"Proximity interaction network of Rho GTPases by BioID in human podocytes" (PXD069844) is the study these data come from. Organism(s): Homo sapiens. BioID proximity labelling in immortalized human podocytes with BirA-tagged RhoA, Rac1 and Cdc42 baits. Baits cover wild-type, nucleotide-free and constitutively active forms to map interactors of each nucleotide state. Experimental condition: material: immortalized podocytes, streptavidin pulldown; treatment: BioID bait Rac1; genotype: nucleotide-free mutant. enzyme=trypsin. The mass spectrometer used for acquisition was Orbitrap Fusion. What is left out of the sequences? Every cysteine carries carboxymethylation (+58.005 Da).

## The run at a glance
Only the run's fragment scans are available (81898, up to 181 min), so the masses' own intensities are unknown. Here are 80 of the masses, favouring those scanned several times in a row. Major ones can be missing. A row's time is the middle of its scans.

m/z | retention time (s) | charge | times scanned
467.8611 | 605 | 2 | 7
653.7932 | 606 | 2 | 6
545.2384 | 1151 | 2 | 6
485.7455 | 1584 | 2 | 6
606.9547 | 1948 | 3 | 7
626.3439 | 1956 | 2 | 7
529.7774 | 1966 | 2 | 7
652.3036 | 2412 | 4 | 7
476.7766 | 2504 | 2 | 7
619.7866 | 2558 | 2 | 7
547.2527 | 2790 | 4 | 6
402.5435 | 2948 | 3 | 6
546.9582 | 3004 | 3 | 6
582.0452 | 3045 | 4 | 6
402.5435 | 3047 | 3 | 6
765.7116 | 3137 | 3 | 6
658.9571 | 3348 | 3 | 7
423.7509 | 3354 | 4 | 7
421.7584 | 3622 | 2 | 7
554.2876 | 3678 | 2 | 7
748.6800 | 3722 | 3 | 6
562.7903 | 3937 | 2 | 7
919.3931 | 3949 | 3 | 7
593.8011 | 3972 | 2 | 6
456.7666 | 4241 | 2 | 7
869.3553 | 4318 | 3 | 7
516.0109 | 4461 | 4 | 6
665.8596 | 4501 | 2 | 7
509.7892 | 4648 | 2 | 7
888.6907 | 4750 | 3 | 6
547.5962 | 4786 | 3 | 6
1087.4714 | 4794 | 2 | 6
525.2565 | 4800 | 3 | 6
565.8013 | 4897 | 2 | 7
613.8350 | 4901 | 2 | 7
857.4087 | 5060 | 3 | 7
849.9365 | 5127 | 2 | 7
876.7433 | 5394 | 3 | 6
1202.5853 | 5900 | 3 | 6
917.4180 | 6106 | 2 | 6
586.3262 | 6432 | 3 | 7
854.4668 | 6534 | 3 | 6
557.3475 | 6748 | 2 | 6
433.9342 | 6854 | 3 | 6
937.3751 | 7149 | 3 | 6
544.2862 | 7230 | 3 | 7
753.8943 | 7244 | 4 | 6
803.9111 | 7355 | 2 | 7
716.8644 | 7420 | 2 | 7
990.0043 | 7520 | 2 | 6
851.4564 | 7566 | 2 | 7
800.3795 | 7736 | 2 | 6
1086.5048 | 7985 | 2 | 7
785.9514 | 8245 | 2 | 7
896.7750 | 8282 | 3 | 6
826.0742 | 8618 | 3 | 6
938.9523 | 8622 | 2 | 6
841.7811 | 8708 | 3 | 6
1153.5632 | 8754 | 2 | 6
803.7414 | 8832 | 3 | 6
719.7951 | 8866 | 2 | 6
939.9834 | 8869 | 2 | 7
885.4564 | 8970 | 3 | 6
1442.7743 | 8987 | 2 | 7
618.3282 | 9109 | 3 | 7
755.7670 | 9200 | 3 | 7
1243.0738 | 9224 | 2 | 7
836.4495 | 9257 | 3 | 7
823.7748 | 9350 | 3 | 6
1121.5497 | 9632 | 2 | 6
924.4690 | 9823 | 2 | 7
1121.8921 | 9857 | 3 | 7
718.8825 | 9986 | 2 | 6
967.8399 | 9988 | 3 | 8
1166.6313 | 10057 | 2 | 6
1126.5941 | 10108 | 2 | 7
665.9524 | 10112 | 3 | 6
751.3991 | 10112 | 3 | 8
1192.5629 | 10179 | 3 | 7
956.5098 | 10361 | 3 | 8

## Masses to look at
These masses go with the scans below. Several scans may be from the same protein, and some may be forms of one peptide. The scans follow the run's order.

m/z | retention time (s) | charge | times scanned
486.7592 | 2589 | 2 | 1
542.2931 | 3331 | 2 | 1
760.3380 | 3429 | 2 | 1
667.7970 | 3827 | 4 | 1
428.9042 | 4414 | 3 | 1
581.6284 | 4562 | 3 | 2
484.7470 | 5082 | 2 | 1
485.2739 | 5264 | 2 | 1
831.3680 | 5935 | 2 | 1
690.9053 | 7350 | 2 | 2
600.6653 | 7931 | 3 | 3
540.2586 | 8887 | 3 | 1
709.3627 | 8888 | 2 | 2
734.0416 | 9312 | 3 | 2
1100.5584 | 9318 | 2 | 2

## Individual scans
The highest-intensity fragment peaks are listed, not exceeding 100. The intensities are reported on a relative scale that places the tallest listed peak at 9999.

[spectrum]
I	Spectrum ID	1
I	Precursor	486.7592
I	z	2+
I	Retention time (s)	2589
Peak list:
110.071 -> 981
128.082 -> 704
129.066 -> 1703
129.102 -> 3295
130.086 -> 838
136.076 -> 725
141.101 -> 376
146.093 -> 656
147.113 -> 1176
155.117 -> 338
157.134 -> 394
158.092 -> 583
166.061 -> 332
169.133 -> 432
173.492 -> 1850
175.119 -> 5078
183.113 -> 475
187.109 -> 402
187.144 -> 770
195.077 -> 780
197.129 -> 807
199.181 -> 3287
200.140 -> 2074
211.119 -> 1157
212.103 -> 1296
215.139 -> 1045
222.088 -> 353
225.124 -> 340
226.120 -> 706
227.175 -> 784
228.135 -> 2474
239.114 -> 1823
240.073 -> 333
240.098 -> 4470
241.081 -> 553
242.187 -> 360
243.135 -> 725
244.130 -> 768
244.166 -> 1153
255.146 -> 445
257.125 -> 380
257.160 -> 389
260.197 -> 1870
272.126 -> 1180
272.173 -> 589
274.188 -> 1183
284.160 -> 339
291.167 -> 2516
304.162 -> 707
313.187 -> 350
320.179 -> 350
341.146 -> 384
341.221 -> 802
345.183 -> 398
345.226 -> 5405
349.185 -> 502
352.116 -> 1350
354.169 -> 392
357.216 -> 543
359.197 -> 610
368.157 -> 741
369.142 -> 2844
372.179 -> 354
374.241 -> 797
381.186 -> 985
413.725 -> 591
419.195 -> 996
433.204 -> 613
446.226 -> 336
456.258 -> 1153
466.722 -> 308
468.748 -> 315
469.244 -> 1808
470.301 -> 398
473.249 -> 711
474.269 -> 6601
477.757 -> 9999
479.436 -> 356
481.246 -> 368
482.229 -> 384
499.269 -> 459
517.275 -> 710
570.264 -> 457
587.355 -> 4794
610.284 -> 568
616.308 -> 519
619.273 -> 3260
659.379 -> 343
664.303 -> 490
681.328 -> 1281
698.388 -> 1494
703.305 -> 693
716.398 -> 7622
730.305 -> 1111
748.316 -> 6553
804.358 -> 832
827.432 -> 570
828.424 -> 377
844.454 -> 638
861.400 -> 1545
Fragment annotation: 175.12 is y1 | 274.19 is y2 | 345.23 is y3 | 474.27 is y4 | 587.36 is y5 | 716.40 is y6 | 844.45 is y7 | 257.13 is b2 | 158.09 is y1-NH3 | 257.16 is y2-NH3 | 456.26 is y4-H2O | 698.39 is y6-H2O | 827.43 is y7-NH3 | 413.73 is y7-H2O^2 | 239.11 is b2-H2O | 240.10 is b2-NH3 | 368.16 is b3-H2O | 369.14 is b3-NH3 | 481.25 is b4-H2O | 482.23 is b4-NH3 | 610.28 is b5-H2O | 681.33 is b6-H2O | 477.76 is precursor-H2O^2 | 215.14 is EL-CO internal | 225.12 is EL-H2O internal | 243.14 is EL internal | 354.17 is ELE-H2O internal | 372.18 is ELE internal
Call: QQELEAVR, near certain
Looks chimeric with: LLEGEEER (2+, m/z 487.74): 227.18 is b2 | 304.16 is y2 | 433.20 is y3 | 619.27 is y5 | 748.32 is y6 | 861.40 is y7

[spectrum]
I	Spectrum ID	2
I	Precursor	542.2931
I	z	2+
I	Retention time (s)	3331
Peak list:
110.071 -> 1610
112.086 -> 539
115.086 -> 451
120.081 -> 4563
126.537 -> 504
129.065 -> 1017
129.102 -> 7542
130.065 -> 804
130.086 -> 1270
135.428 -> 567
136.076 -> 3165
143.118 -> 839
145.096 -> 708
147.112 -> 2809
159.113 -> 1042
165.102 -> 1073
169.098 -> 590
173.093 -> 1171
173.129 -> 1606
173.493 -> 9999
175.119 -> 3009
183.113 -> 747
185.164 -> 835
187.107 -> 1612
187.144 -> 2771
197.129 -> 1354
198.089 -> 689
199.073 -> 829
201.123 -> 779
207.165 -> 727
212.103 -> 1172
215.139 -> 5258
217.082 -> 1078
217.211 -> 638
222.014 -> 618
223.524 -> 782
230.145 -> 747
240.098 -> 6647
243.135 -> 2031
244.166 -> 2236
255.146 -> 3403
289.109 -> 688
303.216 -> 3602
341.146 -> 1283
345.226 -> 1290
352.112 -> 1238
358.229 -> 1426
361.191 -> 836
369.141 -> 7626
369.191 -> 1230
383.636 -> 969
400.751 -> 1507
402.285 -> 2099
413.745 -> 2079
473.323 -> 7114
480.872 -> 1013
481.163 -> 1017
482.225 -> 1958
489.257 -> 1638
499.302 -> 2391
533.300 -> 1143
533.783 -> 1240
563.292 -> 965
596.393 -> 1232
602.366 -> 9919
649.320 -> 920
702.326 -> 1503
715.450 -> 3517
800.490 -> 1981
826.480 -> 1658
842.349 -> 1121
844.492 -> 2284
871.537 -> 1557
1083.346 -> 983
Fragment annotation: 147.11 is y1 | 303.22 is y2 | 402.29 is y3 | 473.32 is y4 | 602.37 is y5 | 715.45 is y6 | 358.23 is y6^2 | 844.49 is y7 | 240.10 is b2 | 369.14 is b3 | 482.23 is b4 | 129.10 is y1-H2O | 130.09 is y1-NH3 | 826.48 is y7-H2O | 413.75 is y7-H2O^2 | 352.11 is b3-NH3 | 212.10 is a2 | 341.15 is a3 | 533.78 is precursor-NH3^2 | 112.09 is R-NH3 immonium
Call: (pyro)-QQELEAVRK, near certain

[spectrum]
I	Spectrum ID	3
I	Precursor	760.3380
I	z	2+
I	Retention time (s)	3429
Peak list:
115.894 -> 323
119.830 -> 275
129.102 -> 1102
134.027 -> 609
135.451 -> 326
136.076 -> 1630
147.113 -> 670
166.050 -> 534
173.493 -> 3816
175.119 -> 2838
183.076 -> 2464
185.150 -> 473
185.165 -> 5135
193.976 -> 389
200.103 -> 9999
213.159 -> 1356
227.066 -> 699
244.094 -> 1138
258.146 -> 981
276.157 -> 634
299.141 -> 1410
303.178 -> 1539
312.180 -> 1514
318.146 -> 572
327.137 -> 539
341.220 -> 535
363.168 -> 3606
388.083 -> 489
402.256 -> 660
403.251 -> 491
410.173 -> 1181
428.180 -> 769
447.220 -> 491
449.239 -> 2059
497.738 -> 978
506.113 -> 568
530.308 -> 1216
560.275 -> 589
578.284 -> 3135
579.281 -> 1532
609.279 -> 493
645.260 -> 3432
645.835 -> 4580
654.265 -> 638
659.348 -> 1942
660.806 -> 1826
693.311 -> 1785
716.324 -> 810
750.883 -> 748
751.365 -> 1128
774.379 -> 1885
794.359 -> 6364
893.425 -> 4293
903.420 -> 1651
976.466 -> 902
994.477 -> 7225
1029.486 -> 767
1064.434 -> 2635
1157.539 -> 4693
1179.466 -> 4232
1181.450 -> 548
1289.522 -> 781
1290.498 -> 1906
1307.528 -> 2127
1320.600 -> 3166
Fragment annotation: 175.12 is y1 | 303.18 is y2 | 530.31 is y4 | 659.35 is y5 | 774.38 is y6 | 903.42 is y7 | 1064.43 is y8 | 1179.47 is y9 | 1307.53 is y10 | 654.27 is y10^2 | 213.16 is b2 | 341.22 is b3 | 1289.52 is y10-H2O | 1290.50 is y10-NH3 | 645.26 is y10-H2O^2 | 185.17 is a2
Call: VIQDCEDENIQR, near certain

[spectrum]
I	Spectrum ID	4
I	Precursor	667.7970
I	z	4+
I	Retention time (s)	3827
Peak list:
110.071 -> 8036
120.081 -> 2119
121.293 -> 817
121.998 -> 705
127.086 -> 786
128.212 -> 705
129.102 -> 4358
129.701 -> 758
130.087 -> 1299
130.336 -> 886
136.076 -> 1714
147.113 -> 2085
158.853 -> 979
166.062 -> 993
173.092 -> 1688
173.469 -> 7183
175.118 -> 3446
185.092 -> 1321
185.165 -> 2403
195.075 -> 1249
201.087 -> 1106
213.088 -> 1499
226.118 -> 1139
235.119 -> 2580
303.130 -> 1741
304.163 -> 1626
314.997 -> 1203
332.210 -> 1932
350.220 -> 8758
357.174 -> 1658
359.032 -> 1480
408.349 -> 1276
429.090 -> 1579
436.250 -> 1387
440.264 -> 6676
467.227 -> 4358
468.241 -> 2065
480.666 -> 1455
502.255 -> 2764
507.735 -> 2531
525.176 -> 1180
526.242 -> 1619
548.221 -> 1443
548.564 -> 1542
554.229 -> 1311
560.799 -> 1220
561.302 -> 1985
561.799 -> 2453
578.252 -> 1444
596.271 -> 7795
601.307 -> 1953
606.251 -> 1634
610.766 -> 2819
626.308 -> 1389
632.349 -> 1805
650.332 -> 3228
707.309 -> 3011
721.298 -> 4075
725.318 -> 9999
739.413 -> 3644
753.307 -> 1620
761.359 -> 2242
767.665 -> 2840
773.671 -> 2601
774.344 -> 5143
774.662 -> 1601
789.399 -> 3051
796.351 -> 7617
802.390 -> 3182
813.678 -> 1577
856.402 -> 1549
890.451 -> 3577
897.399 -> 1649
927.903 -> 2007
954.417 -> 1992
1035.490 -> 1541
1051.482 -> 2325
Fragment annotation: 175.12 is y1 | 304.16 is y2 | 467.23 is y3 | 596.27 is y4 | 725.32 is y5 | 796.35 is y6 | 897.40 is y7 | 954.42 is y8 | 1051.48 is y9 | 526.24 is y9^2 | 350.22 is b3 | 707.31 is y5-H2O | 332.21 is b3-H2O | 185.17 is a2 | 110.07 is H immonium | 120.08 is F immonium | 136.08 is Y immonium
Call: LVHPTDKFCNKDCPGTAEEYER, very likely

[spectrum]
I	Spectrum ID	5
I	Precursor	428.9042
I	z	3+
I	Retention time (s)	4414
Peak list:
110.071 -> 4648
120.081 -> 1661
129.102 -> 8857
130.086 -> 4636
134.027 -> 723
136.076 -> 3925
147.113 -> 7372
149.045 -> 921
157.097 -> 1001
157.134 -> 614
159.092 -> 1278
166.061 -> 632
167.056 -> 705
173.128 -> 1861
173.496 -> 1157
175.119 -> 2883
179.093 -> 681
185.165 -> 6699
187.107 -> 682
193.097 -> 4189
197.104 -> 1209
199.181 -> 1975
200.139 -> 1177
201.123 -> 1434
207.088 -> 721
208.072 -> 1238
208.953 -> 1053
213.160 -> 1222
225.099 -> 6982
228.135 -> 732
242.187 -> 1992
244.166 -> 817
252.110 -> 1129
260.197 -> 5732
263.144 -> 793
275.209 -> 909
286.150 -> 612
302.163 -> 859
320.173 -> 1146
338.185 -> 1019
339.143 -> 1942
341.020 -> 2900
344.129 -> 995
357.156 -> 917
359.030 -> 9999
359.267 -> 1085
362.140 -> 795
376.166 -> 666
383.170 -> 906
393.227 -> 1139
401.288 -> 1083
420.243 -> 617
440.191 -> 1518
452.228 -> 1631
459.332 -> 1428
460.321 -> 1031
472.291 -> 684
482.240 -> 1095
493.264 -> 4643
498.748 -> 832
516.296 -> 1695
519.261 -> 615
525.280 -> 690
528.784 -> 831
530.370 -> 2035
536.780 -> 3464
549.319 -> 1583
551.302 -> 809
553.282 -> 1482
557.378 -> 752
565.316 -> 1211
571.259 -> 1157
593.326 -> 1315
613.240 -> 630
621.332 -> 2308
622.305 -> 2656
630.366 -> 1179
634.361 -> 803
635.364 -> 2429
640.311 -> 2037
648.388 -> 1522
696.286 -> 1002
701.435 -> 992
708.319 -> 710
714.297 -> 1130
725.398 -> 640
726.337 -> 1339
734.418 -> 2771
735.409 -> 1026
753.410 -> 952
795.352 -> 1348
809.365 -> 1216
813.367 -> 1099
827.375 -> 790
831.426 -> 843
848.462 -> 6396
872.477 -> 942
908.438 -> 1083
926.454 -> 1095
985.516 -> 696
Fragment annotation: 147.11 is y1 | 260.20 is y2 | 359.27 is y3 | 460.32 is y4 | 621.33 is y5 | 734.42 is y6 | 848.46 is y7 | 985.52 is y8 | 493.26 is y8^2 | 536.78 is y9^2 | 593.33 is y10^2 | 213.16 is b2 | 551.30 is b5 | 926.45 is b8 | 129.10 is y1-H2O | 130.09 is y1-NH3 | 242.19 is y2-H2O | 302.16 is y5-H2O^2 | 831.43 is y7-NH3 | 908.44 is b8-H2O | 185.17 is a2 | 320.17 is LSH-H2O internal | 338.19 is LSH internal | 339.14 is SHN internal | 344.13 is CTV-H2O internal | 362.14 is CTV internal | 452.23 is LSHN internal | 110.07 is H immonium
Call: VLSHNLCTVLK, near certain

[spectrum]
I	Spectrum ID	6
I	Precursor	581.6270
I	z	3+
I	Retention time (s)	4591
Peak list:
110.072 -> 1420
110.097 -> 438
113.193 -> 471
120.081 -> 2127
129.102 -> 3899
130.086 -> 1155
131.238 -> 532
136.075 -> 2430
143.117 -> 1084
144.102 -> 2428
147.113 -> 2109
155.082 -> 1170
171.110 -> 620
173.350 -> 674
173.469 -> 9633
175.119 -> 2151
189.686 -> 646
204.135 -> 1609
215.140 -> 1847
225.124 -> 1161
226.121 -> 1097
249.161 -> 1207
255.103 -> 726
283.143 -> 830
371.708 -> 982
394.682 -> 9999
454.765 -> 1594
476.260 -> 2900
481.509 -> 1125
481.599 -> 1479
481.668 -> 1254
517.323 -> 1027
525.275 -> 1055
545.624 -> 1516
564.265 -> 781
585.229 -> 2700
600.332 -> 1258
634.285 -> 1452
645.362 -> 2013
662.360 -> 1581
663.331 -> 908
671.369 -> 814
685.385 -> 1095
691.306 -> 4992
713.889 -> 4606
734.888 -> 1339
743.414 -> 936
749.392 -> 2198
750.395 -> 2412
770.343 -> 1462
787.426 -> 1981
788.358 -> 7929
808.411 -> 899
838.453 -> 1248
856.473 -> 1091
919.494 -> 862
Fragment annotation: 147.11 is y1 | 204.14 is y2 | 634.29 is y7 | 691.31 is y8 | 788.36 is y9 | 394.68 is y9^2 | 600.33 is b6 | 671.37 is b7 | 129.10 is y1-H2O | 130.09 is y1-NH3 | 770.34 is y9-H2O | 838.45 is b10-H2O
Call: TSIVQAAAGGVPGGGSNN(deam)GK, very likely

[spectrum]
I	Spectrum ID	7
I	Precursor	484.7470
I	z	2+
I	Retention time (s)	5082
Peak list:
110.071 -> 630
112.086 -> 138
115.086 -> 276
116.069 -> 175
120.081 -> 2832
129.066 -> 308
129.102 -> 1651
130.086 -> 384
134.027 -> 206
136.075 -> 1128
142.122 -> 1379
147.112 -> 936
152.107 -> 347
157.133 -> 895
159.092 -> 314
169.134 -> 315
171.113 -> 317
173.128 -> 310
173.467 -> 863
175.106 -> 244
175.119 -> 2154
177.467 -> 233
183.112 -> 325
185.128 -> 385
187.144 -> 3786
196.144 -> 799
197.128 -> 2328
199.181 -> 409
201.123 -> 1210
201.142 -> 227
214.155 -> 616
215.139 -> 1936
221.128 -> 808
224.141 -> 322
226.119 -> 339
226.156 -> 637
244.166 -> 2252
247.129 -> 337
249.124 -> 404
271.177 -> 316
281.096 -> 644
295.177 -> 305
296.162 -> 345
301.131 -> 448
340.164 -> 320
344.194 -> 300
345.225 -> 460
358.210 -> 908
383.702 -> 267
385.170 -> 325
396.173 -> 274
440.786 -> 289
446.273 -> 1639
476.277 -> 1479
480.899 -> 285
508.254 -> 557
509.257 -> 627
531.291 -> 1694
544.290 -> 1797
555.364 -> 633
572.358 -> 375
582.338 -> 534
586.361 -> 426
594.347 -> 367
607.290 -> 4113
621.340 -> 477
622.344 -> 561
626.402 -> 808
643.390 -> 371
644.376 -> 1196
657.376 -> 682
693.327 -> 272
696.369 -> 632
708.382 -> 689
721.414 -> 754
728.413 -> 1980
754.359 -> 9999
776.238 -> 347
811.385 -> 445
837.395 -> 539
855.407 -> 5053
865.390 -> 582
Fragment annotation: 175.12 is y1 | 345.23 is y3 | 446.27 is y4 | 607.29 is y5 | 754.36 is y6 | 855.41 is y7 | 215.14 is b2 | 271.18 is y2-NH3 | 837.40 is y7-H2O | 197.13 is b2-H2O | 344.19 is b3-H2O | 187.14 is a2 | 171.11 is GI internal | 221.13 is TF-CO internal | 249.12 is TF internal | 112.09 is R-NH3 immonium | 120.08 is F immonium
Call: ITFCTGIR, near certain
Looks chimeric with: QLALWNPK (2+, m/z 485.28): 147.11 is y1 | 244.17 is y2 | 358.21 is y3 | 544.29 is y4 | 657.38 is y5 | 728.41 is y6

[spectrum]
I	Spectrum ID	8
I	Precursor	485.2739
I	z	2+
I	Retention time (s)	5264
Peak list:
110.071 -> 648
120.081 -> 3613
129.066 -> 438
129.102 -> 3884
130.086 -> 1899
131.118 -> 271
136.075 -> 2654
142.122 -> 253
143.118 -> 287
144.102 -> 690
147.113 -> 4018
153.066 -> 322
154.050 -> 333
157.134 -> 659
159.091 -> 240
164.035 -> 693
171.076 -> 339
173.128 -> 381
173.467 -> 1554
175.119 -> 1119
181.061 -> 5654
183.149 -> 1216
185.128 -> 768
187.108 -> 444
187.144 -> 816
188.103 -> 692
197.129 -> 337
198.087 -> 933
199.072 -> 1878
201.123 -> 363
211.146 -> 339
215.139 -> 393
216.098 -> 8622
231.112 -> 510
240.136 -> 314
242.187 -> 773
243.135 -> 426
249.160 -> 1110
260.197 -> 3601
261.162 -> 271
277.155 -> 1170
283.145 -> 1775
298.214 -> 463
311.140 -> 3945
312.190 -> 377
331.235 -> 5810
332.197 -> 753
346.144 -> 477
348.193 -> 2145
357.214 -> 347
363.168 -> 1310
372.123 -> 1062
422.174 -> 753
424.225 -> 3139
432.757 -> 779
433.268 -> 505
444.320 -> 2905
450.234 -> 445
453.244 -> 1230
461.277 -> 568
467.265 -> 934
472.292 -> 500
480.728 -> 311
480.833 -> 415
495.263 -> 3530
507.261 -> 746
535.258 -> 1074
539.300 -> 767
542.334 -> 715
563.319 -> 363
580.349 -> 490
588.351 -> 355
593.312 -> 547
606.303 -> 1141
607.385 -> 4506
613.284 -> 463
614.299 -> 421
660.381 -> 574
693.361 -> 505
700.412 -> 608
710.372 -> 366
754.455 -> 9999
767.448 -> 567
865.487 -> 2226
Fragment annotation: 147.11 is y1 | 260.20 is y2 | 331.24 is y3 | 444.32 is y4 | 607.39 is y5 | 754.46 is y6 | 216.10 is b2 | 363.17 is b3 | 129.10 is y1-H2O | 130.09 is y1-NH3 | 242.19 is y2-H2O | 865.49 is y7-NH3 | 198.09 is b2-H2O | 199.07 is b2-NH3 | 346.14 is b3-NH3 | 188.10 is a2 | 157.13 is IA-CO internal | 185.13 is IA internal | 249.16 is YI-CO internal | 277.16 is YI internal | 283.15 is FY-CO internal | 298.21 is IAL internal | 311.14 is FY internal | 348.19 is YIA internal | 424.23 is FYI internal | 461.28 is YIAL internal | 495.26 is FYIA internal | 120.08 is F immonium | 136.08 is Y immonium
Call: SQFYIALK, near certain

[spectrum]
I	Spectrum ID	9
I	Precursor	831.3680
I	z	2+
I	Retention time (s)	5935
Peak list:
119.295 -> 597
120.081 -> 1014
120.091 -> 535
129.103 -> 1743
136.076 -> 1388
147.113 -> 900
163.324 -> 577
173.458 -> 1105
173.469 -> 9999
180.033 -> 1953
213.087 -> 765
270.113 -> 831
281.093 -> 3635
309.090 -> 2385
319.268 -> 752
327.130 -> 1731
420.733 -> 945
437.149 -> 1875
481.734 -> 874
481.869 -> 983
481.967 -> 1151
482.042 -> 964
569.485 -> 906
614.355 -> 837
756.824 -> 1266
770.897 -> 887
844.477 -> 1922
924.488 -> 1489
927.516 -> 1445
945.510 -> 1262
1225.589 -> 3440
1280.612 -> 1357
Fragment annotation: 180.03 is y1 | 1225.59 is y11 | 309.09 is b2 | 437.15 is b3 | 1280.61 is b11 | 281.09 is a2 | 120.08 is F immonium
Call: CFQPPIHQSLATTC, very likely

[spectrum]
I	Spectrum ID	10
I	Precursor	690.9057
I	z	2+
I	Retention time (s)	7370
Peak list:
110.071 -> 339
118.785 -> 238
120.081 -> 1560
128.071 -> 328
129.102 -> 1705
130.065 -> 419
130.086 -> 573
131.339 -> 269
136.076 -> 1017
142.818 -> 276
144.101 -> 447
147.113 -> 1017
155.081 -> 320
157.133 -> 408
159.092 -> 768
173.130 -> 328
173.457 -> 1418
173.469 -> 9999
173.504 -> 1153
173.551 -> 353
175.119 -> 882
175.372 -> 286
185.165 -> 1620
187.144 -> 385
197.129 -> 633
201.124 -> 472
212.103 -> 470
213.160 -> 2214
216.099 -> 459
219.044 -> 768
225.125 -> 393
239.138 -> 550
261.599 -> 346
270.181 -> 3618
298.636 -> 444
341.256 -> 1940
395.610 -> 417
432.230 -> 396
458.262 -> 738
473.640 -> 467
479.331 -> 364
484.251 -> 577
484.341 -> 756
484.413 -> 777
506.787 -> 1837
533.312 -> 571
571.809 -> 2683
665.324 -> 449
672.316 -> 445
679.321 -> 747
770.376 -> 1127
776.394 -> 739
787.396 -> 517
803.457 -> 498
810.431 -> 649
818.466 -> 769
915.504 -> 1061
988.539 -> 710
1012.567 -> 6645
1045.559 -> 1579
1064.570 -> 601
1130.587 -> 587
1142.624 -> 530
Fragment annotation: 147.11 is y1 | 818.47 is y6 | 915.50 is y7 | 458.26 is y7^2 | 1012.57 is y8 | 506.79 is y8^2 | 213.16 is b2 | 270.18 is b3 | 129.10 is y1-H2O | 130.09 is y1-NH3 | 185.17 is a2 | 533.31 is PPPQI internal | 120.08 is F immonium | 159.09 is W immonium
Call: VLGVPPPQIFWK, near certain

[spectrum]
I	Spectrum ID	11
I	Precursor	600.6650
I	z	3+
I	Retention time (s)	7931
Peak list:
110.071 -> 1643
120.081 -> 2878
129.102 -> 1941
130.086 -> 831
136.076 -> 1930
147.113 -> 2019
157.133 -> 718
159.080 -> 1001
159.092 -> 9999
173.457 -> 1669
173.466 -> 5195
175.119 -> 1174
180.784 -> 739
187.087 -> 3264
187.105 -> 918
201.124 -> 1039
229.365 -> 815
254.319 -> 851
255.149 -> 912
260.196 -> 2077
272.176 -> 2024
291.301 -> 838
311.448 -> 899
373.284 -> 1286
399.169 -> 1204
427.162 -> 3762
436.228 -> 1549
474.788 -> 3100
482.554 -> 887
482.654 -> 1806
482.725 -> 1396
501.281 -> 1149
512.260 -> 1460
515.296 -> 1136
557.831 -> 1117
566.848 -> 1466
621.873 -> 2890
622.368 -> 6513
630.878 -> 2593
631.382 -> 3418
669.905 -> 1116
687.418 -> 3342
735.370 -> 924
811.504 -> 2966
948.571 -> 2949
Fragment annotation: 147.11 is y1 | 260.20 is y2 | 373.28 is y3 | 811.50 is y7 | 948.57 is y8 | 474.79 is y8^2 | 566.85 is y10^2 | 630.88 is y11^2 | 687.42 is y12^2 | 427.16 is b3 | 129.10 is y1-H2O | 130.09 is y1-NH3 | 557.83 is y10-H2O^2 | 621.87 is y11-H2O^2 | 622.37 is y11-NH3^2 | 399.17 is a3 | 110.07 is H immonium | 159.09 is W immonium | 631.38 is y11^2 iso1
Call: (pyro)-QEWIQAIHSTIHLLK, near certain

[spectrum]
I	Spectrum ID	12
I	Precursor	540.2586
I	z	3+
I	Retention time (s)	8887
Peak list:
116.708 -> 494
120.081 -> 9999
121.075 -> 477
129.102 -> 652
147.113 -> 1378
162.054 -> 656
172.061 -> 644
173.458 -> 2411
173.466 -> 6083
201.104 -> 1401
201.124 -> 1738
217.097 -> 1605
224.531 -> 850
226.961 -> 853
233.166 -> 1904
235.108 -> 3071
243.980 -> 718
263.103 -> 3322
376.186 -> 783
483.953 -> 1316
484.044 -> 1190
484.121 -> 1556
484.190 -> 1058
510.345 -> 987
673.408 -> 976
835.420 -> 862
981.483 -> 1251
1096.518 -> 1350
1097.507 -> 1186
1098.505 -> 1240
Fragment annotation: 147.11 is y1 | 510.35 is y4 | 673.41 is y5 | 981.48 is y7 | 1096.52 is y8 | 263.10 is b2 | 376.19 is b3 | 129.10 is y1-H2O | 235.11 is a2 | 120.08 is F immonium
Call: FDLFDFCYHLLK, near certain

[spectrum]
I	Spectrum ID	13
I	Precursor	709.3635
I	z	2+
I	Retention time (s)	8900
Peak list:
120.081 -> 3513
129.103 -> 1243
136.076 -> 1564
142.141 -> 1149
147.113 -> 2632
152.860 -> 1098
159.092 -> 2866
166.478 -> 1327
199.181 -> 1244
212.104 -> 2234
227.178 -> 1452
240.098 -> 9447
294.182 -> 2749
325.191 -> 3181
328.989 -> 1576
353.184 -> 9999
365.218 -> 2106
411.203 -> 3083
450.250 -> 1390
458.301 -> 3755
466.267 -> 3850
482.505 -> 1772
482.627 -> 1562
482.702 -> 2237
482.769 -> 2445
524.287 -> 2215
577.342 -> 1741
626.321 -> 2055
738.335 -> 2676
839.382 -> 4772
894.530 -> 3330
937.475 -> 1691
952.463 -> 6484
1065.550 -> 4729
Fragment annotation: 147.11 is y1 | 294.18 is y2 | 365.22 is y3 | 738.34 is y6 | 839.38 is y7 | 952.46 is y8 | 1065.55 is y9 | 240.10 is b2 | 353.18 is b3 | 466.27 is b4 | 129.10 is y1-H2O | 212.10 is a2 | 325.19 is a3 | 199.18 is LL-CO internal | 227.18 is LL internal | 120.08 is F immonium
Call: (fo)-NPLLITEEDAFK, very likely

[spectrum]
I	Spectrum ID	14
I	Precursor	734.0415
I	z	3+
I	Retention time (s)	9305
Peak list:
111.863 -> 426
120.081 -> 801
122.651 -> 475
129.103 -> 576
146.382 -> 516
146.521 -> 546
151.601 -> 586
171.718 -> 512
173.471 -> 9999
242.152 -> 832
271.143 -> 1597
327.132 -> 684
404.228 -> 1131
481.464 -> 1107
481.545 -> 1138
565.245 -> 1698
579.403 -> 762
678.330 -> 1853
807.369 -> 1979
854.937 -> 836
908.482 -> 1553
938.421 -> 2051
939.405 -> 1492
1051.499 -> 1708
Fragment annotation: 404.23 is y4 | 565.25 is y5 | 678.33 is y6 | 807.37 is y7 | 938.42 is y8 | 1051.50 is y9 | 271.14 is b3 | 908.48 is b9 | 327.13 is PND internal
Call: AAQLPNDVVLQIMELCGATR, very likely

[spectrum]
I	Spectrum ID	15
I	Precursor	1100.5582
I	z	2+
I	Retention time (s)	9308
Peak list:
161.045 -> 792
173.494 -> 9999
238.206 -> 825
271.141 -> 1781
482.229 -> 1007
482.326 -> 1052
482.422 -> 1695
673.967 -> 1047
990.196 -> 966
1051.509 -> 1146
Fragment annotation: 1051.51 is y9 | 271.14 is b3
Call: AAQLPNDVVLQIMELCGATR, toss-up

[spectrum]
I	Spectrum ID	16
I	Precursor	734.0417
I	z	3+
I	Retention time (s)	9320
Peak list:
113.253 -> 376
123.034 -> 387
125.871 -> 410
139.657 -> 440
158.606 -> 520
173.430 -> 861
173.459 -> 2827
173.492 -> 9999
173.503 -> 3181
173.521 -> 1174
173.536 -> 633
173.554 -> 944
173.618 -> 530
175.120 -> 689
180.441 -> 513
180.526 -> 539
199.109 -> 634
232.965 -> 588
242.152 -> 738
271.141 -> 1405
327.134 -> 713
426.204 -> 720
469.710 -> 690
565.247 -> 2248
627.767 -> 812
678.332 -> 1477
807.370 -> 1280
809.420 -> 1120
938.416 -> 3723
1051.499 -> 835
The same precursor as scan 14 and at about the same time. Recurring here: scan 14's b3, y5, y6, y7, y8 and y9.
Fragment annotation: 175.12 is y1 | 565.25 is y5 | 678.33 is y6 | 807.37 is y7 | 938.42 is y8 | 469.71 is y8^2 | 1051.50 is y9 | 271.14 is b3 | 809.42 is b8 | 327.13 is PND internal | 426.20 is PNDV internal
Call: AAQLPNDVVLQIMELCGATR, very likely

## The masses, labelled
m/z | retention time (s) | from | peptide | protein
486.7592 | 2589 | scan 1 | QQELEAVR | SWAP70
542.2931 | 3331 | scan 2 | (pyro)-QQELEAVRK | SWAP70
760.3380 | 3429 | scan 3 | VIQDCEDENIQR | ITGA1
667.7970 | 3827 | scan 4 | LVHPTDKFCNKDCPGTAEEYER | CYFIP2
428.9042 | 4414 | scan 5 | VLSHNLCTVLK | SWAP70
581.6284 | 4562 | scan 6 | TSIVQAAAGGVPGGGSNN(deam)GK | PDLIM7
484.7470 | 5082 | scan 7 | ITFCTGIR | PSMD4
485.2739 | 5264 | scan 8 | SQFYIALK | REPS1
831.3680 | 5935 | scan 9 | CFQPPIHQSLATTC | CYFIP2
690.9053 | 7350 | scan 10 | VLGVPPPQIFWK | PALLD
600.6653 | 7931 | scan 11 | (pyro)-QEWIQAIHSTIHLLK | SWAP70
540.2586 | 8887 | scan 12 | FDLFDFCYHLLK | CYFIP2
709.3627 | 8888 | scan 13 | (fo)-NPLLITEEDAFK | SWAP70
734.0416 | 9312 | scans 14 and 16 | AAQLPNDVVLQIMELCGATR | REPS1
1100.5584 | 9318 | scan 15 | AAQLPNDVVLQIMELCGATR (uncertain) | REPS1, if the peptide is right

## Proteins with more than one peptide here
- Scans 1, 2, 5, 11 and 13: 5 peptides of Switch-associated protein 70 (SWAP70, Q9UH65). These scans cover residues 34-44, 106-117, 295-309 and 352-360 of its 585 residues.
- Scans 4, 9 and 12: 3 peptides of Cytoplasmic FMR1-interacting protein 2 (CYFIP2, Q96F07). These scans cover residues 415-436, 1198-1209 and 1265-1278 of its 1278 residues.
- Scans 8, 14 and 16: 2 peptides of RalBP1-associated Eps domain-containing protein 1 (REPS1, Q96D71). These scans cover residues 41-60 and 67-74 of its 796 residues. Scan 15 may belong here too.